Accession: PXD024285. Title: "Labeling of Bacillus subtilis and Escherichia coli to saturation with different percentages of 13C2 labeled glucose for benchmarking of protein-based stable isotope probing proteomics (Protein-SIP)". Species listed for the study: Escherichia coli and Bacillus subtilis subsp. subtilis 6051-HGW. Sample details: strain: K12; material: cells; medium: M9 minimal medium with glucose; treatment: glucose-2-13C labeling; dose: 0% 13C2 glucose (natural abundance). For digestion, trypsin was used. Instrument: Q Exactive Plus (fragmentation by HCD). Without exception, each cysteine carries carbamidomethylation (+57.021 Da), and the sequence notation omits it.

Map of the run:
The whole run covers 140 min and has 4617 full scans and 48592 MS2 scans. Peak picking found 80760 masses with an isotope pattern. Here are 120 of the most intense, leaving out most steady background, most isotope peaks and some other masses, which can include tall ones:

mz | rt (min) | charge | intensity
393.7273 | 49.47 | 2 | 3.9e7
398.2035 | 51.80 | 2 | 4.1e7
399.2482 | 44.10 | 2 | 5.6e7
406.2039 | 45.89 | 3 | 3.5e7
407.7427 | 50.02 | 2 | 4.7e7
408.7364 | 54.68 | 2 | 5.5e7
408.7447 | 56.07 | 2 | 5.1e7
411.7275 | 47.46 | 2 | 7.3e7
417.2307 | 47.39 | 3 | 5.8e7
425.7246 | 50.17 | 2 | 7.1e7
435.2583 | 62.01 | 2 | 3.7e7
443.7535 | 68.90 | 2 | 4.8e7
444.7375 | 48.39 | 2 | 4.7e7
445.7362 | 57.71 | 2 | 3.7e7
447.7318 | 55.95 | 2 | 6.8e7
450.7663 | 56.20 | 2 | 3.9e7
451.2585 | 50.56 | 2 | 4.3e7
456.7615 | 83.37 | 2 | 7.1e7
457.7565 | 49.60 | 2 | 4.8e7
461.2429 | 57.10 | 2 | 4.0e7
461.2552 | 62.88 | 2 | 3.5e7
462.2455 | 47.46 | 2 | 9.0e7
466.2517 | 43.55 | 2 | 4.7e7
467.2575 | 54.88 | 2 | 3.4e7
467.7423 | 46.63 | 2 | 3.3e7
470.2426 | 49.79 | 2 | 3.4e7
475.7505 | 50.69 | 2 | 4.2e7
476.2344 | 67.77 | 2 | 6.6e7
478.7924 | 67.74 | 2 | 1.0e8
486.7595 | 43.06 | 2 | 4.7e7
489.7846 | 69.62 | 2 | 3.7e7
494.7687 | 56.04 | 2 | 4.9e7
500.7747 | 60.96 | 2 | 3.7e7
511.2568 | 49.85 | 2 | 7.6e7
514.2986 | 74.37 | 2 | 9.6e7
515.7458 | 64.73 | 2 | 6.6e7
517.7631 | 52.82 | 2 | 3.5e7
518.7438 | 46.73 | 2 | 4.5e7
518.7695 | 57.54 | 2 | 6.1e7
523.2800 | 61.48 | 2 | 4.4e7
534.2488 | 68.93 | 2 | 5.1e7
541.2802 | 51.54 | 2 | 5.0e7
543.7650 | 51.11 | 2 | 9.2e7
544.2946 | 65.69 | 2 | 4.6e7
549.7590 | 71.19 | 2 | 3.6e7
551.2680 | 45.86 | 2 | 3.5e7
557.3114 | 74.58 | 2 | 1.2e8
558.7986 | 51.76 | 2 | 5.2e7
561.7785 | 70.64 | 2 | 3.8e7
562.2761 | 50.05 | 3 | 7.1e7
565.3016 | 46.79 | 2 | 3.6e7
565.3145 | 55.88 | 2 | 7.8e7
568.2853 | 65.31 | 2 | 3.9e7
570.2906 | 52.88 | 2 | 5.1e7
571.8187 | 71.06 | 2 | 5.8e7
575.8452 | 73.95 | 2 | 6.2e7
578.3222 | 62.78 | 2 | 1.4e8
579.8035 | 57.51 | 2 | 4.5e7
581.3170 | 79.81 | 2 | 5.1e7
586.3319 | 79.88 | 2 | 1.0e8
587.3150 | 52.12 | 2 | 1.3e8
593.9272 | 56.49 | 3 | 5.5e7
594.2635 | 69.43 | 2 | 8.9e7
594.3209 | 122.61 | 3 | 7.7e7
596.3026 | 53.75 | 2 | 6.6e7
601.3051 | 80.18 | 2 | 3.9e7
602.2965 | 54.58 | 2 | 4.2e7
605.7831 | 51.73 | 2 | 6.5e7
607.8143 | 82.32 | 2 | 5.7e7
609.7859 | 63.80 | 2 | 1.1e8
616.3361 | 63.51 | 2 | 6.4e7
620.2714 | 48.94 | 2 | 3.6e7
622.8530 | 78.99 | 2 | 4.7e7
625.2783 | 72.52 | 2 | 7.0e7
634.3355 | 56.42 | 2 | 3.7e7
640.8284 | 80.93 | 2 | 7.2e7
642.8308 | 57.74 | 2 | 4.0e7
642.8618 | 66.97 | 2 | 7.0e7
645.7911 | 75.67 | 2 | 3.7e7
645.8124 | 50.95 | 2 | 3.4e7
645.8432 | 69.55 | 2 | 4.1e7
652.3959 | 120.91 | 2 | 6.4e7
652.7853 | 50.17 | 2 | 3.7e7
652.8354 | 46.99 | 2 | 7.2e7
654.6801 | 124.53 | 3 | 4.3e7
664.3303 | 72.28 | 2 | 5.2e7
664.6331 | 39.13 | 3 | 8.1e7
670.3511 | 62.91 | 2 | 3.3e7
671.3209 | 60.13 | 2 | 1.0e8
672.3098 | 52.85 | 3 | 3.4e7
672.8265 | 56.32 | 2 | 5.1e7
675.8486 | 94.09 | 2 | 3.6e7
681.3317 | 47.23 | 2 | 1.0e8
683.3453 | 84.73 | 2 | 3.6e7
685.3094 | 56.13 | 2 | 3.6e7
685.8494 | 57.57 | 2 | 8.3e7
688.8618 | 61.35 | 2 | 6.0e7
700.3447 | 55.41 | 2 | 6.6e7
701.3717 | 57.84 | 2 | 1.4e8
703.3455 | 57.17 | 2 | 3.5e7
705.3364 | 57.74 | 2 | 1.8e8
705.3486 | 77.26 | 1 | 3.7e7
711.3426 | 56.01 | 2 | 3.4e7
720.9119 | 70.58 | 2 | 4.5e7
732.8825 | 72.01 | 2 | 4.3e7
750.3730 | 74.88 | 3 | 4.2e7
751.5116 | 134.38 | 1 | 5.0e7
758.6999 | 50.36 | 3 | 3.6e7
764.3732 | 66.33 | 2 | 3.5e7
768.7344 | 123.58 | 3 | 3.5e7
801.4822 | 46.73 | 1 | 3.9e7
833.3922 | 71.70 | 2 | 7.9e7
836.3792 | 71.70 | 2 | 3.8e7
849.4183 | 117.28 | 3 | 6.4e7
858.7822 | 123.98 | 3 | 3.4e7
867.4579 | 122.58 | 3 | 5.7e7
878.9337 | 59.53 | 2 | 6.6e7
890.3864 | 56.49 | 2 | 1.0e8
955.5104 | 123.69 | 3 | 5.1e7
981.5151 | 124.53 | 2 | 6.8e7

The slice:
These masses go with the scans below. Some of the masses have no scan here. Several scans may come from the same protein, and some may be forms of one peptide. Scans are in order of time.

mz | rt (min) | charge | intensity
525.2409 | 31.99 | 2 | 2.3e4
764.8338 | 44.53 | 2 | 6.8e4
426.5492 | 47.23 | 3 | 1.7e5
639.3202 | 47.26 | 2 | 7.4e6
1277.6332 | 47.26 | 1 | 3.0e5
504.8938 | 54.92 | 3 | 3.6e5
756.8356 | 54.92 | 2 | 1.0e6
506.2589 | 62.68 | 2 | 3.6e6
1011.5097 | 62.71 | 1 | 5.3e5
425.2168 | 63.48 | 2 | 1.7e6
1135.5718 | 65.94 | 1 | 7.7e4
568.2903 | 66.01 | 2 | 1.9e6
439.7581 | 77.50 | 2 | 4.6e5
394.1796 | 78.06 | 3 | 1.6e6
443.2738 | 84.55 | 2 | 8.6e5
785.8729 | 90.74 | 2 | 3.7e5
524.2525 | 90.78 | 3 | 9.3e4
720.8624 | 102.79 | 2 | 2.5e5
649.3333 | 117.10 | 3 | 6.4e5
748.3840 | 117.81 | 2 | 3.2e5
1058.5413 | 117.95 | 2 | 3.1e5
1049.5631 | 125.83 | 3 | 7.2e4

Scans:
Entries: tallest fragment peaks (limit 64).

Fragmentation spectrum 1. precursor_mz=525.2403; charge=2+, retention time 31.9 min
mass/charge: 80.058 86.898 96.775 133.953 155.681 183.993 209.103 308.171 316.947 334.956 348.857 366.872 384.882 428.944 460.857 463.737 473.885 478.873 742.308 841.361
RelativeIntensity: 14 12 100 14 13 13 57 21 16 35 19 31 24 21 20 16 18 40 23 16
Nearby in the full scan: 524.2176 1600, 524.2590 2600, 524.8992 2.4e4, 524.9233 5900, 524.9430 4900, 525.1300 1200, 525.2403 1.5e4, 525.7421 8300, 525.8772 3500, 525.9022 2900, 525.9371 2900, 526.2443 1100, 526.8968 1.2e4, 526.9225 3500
Matched peaks: 742.308 y6; 209.103 b2 +AH; 308.171 b3 +V
Peptide call: AHVGDEEHR - 90%
Source protein: Protein HemY (hemY, P0ACB9)

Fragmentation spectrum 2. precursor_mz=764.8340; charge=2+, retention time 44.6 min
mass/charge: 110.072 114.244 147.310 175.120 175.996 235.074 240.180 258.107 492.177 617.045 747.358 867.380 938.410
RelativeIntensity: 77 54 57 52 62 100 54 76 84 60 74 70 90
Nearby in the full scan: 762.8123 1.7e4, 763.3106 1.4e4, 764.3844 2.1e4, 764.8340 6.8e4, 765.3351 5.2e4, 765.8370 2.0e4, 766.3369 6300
Matched peaks: 867.380 y8; 938.410 y9 +A; 235.074 b2 +SM[Oxidation]; 492.177 b4 +QE
Peptide call: SM[Oxidation]QEVAMSSQEASK - 90%
Source protein: Biosynthetic arginine decarboxylase (speA, Q8XCX9)

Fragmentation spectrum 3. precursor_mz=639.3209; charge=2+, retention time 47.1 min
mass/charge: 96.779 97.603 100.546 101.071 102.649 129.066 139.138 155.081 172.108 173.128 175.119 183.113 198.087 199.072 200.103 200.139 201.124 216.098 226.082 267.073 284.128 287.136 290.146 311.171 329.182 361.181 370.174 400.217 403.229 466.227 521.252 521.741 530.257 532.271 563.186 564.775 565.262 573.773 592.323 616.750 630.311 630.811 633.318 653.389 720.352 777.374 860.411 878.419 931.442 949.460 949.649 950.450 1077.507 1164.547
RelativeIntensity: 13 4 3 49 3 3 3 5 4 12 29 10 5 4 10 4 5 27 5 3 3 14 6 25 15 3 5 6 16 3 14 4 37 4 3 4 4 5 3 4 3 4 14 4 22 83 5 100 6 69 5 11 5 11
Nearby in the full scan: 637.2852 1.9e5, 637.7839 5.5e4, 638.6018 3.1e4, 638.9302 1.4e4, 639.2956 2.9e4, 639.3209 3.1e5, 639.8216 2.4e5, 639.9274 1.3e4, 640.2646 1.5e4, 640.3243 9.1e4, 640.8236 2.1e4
Matched peaks: 175.119 y1 +R; 290.146 y2 +D; 403.229 y3 +I; 532.271 y4 +E; 633.318 y5 +T; 720.352 y6 +S; 777.374 y7 +G; 878.419 y8 +T; 949.460 y9 +A; 1077.507 y10 +Q; 1164.547 y11 +S; 201.124 b2 +IS; 329.182 b3 +Q; 400.217 b4 +A; 860.411 y8-H2O; 931.442 y9-H2O; 466.227 y9-H2O 2+; 530.257 y10-H2O 2+; 573.773 y11-H2O 2+; 183.113 b2-H2O; 311.171 b3-H2O; 173.128 a2; 630.311 p-H2O 2+; 630.811 p-NH3 2+; 172.108 int QA-CO; 198.087 int SQ-H2O; 200.103 int QA; 216.098 int SQ; 287.136 int SQA; 101.071 imm(Q)
Peptide call: ISQATGSTEIDR - 99%
Source protein: Outer membrane protein assembly factor BamB (bamB, P77774)

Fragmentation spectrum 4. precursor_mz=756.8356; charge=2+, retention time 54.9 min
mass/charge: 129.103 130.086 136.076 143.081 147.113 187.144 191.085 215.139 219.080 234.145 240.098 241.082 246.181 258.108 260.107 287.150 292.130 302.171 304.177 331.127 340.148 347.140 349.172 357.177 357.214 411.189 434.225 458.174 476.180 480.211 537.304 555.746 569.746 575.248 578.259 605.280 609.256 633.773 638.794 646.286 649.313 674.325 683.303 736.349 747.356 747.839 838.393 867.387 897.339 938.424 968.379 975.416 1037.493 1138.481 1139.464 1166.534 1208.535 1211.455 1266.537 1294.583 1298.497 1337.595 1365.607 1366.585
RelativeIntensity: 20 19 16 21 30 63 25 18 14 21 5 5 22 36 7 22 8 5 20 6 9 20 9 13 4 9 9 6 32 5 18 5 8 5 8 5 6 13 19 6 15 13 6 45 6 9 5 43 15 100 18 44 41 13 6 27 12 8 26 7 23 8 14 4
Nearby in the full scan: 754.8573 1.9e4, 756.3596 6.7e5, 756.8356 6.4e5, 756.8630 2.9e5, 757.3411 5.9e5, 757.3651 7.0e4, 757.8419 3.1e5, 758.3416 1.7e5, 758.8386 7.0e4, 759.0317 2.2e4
Compared with scan 2, the neutral mass is about 16.00 Da lighter. The peaks in common include scan 2's y8 and y9. Moved by the same mass: that scan's b2 to 219.080, b4 to 476.180.
Matched peaks: 147.113 y1 +K; 234.145 y2 +S; 434.225 y4 +EA; 649.313 y6 +SQ; 736.349 y7 +S; 867.387 y8 +M; 938.424 y9 +A; 1037.493 y10 +V; 1166.534 y11 +E; 1294.583 y12 +Q; 219.080 b2 +SM; 347.140 b3 +Q; 476.180 b4 +E; 575.248 b5 +V; 646.286 b6 +A; 129.103 y1-H2O; 130.086 y1-NH3; 638.794 y12-H2O 2+; 458.174 b4-H2O; 191.085 a2; 240.098 int QE-H2O; 258.108 int QE; 260.107 int MQ; 357.177 int QEV
Peptide call: SMQEVAMSSQEASK - 99%
Source protein: Biosynthetic arginine decarboxylase (speA, Q8XCX9)
Apparently also in the isolation window: FRPGTDEGDYQVK, charge 2, m/z 756.36; its peaks: 246.181 y2; 304.177 b2; 537.304 y4; 674.325 b6; 838.393 y7; 975.416 b9; 1138.481 b10; 1208.535 y11; 1266.537 b11; 1365.607 b12

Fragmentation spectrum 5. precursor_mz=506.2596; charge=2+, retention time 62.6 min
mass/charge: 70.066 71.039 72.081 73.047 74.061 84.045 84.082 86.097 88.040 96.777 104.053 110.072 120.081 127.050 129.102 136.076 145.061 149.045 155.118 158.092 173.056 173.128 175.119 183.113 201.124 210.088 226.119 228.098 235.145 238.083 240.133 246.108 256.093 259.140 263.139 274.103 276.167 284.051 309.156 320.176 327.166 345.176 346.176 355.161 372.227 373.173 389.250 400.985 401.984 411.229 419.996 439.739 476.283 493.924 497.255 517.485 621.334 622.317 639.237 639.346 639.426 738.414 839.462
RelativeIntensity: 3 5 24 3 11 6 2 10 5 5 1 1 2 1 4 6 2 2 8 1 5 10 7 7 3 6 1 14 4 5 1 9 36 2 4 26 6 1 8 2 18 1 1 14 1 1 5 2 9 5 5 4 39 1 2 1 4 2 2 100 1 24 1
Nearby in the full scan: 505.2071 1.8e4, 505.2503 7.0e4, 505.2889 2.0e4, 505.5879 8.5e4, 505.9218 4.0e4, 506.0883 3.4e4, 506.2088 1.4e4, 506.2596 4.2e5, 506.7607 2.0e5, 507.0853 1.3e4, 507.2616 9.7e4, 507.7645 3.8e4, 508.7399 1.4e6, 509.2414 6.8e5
Matched peaks: 175.119 y1 +R; 276.167 y2 +T; 389.250 y3 +I; 476.283 y4 +S; 639.346 y5 +Y; 320.176 y5 2+; 738.414 y6 +V; 839.462 y7 +T; 173.056 b2 +DG; 274.103 b3 +T; 373.173 b4 +V; 158.092 y1-NH3; 259.140 y2-NH3; 372.227 y3-NH3; 621.334 y5-H2O; 622.317 y5-NH3; 411.229 y7-H2O 2+; 439.739 y8-H2O 2+; 256.093 b3-H2O; 355.161 b4-H2O; 88.040 a1; 145.061 a2; 246.108 a3; 345.176 a4; 497.255 p-H2O 2+; 173.128 int TV-CO; 183.113 int TV-H2O; 201.124 int TV; 235.145 int VY-CO; 263.139 int VY; 72.081 imm(V); 74.061 imm(T); 86.097 imm(L/I); 136.076 imm(Y)
Peptide call: DGTVYSITR - 99%
Source protein: Outer membrane protein assembly factor BamB (bamB, P77774)

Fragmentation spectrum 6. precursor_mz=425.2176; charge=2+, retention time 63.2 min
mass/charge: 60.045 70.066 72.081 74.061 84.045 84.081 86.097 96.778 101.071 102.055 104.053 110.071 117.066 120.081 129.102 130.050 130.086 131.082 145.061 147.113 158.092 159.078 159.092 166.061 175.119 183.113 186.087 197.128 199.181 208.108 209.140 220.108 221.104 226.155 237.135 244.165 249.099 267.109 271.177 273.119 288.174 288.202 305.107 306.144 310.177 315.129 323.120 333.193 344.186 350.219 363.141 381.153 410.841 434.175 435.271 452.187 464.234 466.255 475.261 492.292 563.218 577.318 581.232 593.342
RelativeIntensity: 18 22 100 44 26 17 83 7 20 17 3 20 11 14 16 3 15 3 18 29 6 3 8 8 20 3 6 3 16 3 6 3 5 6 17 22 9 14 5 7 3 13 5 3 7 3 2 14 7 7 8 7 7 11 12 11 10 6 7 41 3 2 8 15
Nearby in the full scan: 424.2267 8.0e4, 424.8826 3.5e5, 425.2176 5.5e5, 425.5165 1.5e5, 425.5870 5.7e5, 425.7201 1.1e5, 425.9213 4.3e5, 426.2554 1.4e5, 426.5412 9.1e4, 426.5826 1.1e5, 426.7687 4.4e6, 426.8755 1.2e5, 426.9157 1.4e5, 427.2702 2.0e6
Matched peaks: 147.113 y1 +K; 333.193 y2 +W; 464.234 y3 +M; 577.318 y4 +I; 145.061 b2 +SG; 273.119 b3 +Q; 129.102 y1-H2O; 130.086 y1-NH3; 60.045 a1; 117.066 a2; 84.045 imm(Q-NH3); 84.081 imm(K-NH3); 86.097 imm(L/I); 101.071 imm(Q); 104.053 imm(M); 159.092 imm(W)
Peptide call: SGQIMWK - 98%
Source protein: Outer membrane protein assembly factor BamB (bamB, P77774)
Apparently also in the isolation window: EHNAEVTGFIR, charge 3, m/z 424.88; its peaks: 175.119 y1; 267.109 b2; 288.202 y2; 381.153 b3; 435.271 y3; 452.187 b4; 492.292 y4; 581.232 b5; 593.342 y5

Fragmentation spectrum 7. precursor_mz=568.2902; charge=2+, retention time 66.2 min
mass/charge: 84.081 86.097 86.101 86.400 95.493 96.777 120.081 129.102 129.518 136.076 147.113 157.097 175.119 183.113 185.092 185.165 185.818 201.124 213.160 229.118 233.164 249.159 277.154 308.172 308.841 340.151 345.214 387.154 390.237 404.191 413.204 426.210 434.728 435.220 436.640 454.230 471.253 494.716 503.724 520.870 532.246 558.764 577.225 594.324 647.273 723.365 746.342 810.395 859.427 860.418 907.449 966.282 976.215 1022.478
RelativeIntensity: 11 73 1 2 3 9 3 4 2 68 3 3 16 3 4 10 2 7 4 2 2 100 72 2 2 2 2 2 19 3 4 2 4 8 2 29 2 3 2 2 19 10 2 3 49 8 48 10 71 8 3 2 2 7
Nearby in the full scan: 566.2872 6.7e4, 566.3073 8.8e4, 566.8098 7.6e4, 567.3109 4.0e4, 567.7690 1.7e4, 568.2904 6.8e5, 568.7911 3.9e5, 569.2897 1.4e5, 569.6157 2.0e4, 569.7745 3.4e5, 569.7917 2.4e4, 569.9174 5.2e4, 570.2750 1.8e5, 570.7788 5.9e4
Matched peaks: 175.119 y1 +R; 404.191 y3 +ND; 532.246 y4 +Q; 647.273 y5 +D; 746.342 y6 +V; 859.427 y7 +L; 277.154 b2 +IY; 390.237 b3 +L; 249.159 a2; 185.165 int LV-CO; 213.160 int LV; 86.097 imm(L/I); 136.076 imm(Y)
Peptide call: IYLVDQNDR - 99%
Source protein: Outer membrane protein assembly factor BamB (bamB, P77774)

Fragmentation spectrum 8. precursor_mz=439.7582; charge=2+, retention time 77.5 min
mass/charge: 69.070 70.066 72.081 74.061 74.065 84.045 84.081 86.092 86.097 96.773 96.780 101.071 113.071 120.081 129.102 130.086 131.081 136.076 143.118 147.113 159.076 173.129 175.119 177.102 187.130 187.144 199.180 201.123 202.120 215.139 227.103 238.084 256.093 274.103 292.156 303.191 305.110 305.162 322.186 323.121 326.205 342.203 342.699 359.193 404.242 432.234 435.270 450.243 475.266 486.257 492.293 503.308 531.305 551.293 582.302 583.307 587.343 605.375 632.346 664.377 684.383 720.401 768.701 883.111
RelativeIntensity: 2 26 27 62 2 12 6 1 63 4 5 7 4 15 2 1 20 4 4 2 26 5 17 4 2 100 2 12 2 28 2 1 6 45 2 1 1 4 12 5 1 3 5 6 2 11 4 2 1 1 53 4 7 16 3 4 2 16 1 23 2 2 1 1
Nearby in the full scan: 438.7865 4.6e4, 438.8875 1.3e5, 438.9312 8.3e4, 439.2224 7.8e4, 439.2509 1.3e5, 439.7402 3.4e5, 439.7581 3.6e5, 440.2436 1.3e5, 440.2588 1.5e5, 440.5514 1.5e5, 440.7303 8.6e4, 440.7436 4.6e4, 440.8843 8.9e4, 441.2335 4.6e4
Matched peaks: 175.119 y1 +R; 322.186 y2 +F; 450.243 y3 +Q; 551.293 y4 +T; 664.377 y5 +L; 215.139 b2 +TL; 305.162 y2-NH3; 432.234 y3-H2O; 74.061 a1; 187.144 a2; 84.045 imm(Q-NH3); 86.097 imm(L/I); 101.071 imm(Q); 120.081 imm(F)
Peptide call: TLLTQFR - 99%
Source protein: Biosynthetic arginine decarboxylase (speA, Q8XCX9)
Apparently also in the isolation window: TGDIGLFR, charge 2, m/z 439.74; its peaks: 159.076 b2; 274.103 b3; 435.270 y3; 492.293 y4; 605.375 y5; 720.401 y6

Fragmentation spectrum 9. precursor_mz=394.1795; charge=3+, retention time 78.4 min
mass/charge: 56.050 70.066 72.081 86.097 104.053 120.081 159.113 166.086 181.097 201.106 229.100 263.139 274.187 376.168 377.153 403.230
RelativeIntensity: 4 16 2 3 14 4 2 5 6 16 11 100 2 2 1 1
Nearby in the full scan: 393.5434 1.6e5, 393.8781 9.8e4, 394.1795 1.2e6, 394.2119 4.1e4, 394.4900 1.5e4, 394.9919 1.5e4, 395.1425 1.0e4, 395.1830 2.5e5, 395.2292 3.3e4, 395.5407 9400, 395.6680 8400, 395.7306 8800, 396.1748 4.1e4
Matched peaks: no assignments
Peptide call: no reliable match

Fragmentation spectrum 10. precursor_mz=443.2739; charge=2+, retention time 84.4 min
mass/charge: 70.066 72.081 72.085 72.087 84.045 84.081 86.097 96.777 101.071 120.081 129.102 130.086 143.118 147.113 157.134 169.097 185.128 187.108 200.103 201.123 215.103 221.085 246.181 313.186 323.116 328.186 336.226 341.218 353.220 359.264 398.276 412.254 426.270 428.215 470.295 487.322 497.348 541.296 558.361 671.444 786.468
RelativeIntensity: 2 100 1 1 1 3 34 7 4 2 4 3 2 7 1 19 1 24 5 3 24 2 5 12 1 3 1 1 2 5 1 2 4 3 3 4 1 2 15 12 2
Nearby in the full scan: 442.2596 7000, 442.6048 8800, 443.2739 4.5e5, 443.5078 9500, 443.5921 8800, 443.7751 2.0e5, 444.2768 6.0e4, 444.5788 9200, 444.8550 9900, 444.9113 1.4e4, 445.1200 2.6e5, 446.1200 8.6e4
Matched peaks: 147.113 y1 +K; 246.181 y2 +V; 359.264 y3 +L; 487.322 y4 +Q; 558.361 y5 +A; 671.444 y6 +L; 336.226 y6 2+; 786.468 y7 +D; 215.103 b2 +VD; 328.186 b3 +L; 129.102 y1-H2O; 130.086 y1-NH3; 470.295 y4-NH3; 187.108 a2; 157.134 int LA-CO; 185.128 int LA; 200.103 int AQ; 313.186 int LAQ; 341.218 int QLV; 412.254 int AQLV; 426.270 int LAQL; 428.215 int DLAQ; 72.081 imm(V); 84.045 imm(Q-NH3); 84.081 imm(K-NH3); 86.097 imm(L/I); 101.071 imm(Q)
Peptide call: VDLAQLVK - 99%
Source protein: Biosynthetic arginine decarboxylase (speA, Q8XCX9)

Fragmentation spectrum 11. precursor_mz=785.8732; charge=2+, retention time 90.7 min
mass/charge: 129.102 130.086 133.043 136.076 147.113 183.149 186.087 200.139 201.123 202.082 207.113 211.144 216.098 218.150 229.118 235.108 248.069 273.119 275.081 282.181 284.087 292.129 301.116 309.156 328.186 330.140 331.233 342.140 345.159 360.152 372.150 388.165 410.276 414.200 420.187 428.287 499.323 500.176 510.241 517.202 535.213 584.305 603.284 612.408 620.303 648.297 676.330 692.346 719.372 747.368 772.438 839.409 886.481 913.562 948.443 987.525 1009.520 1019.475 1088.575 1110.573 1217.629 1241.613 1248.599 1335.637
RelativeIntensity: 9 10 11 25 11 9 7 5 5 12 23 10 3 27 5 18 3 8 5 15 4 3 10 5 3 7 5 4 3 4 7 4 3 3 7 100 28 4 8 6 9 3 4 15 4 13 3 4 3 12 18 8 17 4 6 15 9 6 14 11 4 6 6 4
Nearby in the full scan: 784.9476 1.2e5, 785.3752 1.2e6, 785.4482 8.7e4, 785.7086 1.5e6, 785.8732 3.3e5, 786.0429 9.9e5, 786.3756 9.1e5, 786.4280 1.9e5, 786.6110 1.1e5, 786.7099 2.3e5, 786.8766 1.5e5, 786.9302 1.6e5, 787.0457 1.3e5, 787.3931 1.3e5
Matched peaks: 147.113 y1 +K; 692.346 y6; 839.409 y7 +F; 1009.520 y9 +GL; 1110.573 y10 +T; 1241.613 y11 +M; 202.082 b2 +SN; 330.140 b3 +Q; 129.102 y1-H2O; 130.086 y1-NH3; 676.330 y12-H2O 2+
Peptide call: SNQMTGLFSTIDEK - 90%
Source protein: Inhibitor of vertebrate lysozyme (ivy, P0AD60)
Apparently also in the isolation window: YAGQDIVSNASCTTNCLAPLAK, charge 3, m/z 785.37; its peaks: 218.150 y2; 235.108 b2; 292.129 b3; 331.233 y3; 420.187 b4; 428.287 y4; 499.323 y5; 535.213 b5; 612.408 y6; 648.297 b6; 747.368 b7; 772.438 y7; 886.481 y8; 948.443 b9; 987.525 y9; 1019.475 b10; 1088.575 y10; 1248.599 y11; 1335.637 y12

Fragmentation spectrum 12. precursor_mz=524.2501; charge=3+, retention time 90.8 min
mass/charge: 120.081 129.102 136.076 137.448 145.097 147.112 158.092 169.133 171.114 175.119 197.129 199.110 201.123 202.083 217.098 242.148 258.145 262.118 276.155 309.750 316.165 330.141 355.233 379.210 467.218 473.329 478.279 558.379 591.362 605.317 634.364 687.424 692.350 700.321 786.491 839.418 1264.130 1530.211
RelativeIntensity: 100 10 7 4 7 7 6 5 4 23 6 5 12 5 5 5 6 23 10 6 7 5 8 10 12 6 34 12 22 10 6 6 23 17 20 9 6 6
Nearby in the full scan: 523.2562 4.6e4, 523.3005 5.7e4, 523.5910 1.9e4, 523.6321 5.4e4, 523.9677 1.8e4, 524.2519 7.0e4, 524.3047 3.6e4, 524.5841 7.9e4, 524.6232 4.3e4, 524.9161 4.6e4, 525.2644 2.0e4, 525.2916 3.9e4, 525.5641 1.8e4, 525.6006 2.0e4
The same neutral mass as scan 11, in a different charge state and at about the same time. Recurring here: scan 11's b2, b3, y1, y6 and y7.
Matched peaks: 147.112 y1 +K; 276.155 y2 +E; 605.317 y5 +TID; 692.350 y6 +S; 839.418 y7 +F; 202.083 b2 +SN; 330.141 b3 +Q; 129.102 y1-H2O; 258.145 y2-H2O; 120.081 imm(F)
Peptide call: SNQMTGLFSTIDEK - 99%
Source protein: Inhibitor of vertebrate lysozyme (ivy, P0AD60)

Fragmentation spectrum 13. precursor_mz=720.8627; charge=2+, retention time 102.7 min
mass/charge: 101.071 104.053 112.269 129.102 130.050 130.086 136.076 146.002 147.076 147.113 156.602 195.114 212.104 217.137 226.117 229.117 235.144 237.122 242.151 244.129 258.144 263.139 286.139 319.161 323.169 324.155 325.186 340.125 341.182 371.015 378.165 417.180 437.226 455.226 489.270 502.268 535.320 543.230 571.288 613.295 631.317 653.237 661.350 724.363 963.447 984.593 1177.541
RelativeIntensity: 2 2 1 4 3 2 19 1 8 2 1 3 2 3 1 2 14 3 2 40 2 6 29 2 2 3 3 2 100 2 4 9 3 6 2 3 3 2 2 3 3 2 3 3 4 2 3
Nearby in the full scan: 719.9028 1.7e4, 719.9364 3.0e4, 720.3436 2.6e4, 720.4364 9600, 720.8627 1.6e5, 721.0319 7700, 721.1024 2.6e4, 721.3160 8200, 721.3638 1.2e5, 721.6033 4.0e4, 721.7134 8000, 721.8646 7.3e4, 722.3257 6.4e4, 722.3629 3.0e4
Matched peaks: 147.076 y1 +Q; 244.129 y2 +P; 341.182 y3 +P; 455.226 y4 +N; 286.139 b3 +DGL; 417.180 b4 +M; 631.317 b6 +LT; 130.050 y1-NH3; 226.117 y2-H2O; 323.169 y3-H2O; 324.155 y3-NH3; 613.295 b6-H2O; 258.144 a3; 195.114 int PP; 212.104 int NP; 242.151 int LQ; 101.071 imm(Q); 104.053 imm(M)
Peptide call: DGLMLTLQNNPPQ - 99%
Source protein: Protein HemY (hemY, P0ACB9)

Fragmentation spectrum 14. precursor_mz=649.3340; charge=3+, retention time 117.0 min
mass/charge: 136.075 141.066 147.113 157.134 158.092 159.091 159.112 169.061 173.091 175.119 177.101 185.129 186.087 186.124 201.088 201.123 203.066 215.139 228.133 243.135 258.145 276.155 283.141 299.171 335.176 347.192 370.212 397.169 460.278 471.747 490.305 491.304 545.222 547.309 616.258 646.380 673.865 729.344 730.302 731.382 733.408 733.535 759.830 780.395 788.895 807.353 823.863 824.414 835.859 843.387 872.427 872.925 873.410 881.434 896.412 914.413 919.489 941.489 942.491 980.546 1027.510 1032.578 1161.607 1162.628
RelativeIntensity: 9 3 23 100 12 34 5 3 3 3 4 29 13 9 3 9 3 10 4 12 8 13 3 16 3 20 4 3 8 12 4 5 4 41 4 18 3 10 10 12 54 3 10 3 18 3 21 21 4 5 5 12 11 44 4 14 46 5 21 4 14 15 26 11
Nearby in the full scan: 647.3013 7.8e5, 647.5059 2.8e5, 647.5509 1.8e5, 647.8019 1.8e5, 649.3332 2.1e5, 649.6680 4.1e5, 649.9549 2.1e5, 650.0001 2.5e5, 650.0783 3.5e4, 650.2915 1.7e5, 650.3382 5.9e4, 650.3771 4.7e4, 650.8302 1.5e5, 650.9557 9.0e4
Matched peaks: 147.113 y1 +K; 276.155 y2 +E; 347.192 y3 +A; 460.278 y4 +L; 547.309 y5 +S; 646.380 y6 +V; 733.408 y7 +S; 919.489 y8 +W; 1032.578 y9 +I; 1161.607 y10 +E; 673.865 y12 2+ +GK; 731.382 y13 2+ +D; 788.895 y14 2+ +D; 824.414 y15 2+ +A; 881.434 y16 2+ +N; 185.129 b2 +AL; 299.171 b3 +N; 370.212 b4 +A; 914.413 b9; 1027.510 b10 +I; 258.145 y2-H2O; 872.427 y16-H2O 2+; 872.925 y16-NH3 2+; 896.412 b9-H2O; 157.134 a2; 158.092 int NA-CO; 173.091 int AE-CO; 186.087 int NA; 186.124 int GK; 201.088 int AE; 201.123 int SL; 215.139 int EI-CO; 228.133 int LN; 243.135 int EI; 159.091 imm(W)
Peptide call: ALNADDGKEIWSVSLAEK - 99%
Source protein: Outer membrane protein assembly factor BamB (bamB, P77774)

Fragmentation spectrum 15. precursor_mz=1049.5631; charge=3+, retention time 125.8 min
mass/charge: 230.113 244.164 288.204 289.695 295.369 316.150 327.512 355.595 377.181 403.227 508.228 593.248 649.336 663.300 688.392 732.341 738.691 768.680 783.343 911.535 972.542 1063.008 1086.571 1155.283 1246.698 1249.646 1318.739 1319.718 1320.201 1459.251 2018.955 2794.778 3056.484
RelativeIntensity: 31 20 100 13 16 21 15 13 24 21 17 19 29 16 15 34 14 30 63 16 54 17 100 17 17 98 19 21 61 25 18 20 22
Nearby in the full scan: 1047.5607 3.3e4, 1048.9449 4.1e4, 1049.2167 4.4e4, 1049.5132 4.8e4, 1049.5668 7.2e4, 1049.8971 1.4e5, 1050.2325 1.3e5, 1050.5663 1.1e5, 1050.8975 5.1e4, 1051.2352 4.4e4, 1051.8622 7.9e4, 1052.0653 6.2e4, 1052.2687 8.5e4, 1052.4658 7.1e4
Matched peaks: 288.204 y2 +LR; 403.227 y3 +D; 688.392 y6 +TAL; 972.542 y9 +GNL; 1086.571 y10 +N; 1249.646 y11 +Y; 316.150 b3 +LSD; 732.341 b7
Peptide call: LSDVDTTPVVVNGVVFALAYNGNLTALDLR - 90%
Source protein: Outer membrane protein assembly factor BamB (bamB, P77774)

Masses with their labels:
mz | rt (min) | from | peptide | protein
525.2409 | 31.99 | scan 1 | AHVGDEEHR | hemY
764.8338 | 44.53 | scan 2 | SM[Oxidation]QEVAMSSQEASK | speA
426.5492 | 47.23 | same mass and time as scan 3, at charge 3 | ISQATGSTEIDR | bamB
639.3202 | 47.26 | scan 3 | ISQATGSTEIDR | bamB
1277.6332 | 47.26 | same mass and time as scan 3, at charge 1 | ISQATGSTEIDR | bamB
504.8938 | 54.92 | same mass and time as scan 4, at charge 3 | SMQEVAMSSQEASK | speA
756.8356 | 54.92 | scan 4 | SMQEVAMSSQEASK | speA
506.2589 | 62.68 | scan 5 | DGTVYSITR | bamB
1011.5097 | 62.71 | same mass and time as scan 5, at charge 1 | DGTVYSITR | bamB
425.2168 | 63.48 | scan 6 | SGQIMWK | bamB
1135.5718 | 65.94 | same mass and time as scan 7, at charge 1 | IYLVDQNDR | bamB
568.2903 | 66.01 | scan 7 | IYLVDQNDR | bamB
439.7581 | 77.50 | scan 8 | TLLTQFR | speA
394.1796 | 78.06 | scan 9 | unlabelled | -
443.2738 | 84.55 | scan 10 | VDLAQLVK | speA
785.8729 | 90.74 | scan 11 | SNQMTGLFSTIDEK | ivy
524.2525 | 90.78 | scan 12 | SNQMTGLFSTIDEK | ivy
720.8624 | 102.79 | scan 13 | DGLMLTLQNNPPQ | hemY
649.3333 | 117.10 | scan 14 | ALNADDGKEIWSVSLAEK | bamB
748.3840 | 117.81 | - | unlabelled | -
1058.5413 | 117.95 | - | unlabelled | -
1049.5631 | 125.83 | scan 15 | LSDVDTTPVVVNGVVFALAYNGNLTALDLR | bamB

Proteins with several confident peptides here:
- Scans 1 and 13: 2 peptides of Protein HemY (hemY, P0ACB9). These scans cover residues 216-224 and 386-398 of its 398 residues.
- Scans 2, 4, 8 and 10: 3 peptides of Biosynthetic arginine decarboxylase (speA, Q8XCX9). These scans cover residues 21-34, 70-77 and 619-625 of its 658 residues.
- Scans 3, 5, 6, 7, 14 and 15: 6 peptides of Outer membrane protein assembly factor BamB (bamB, P77774). These scans cover residues 83-100, 232-280, 296-304 and 384-392 of its 392 residues.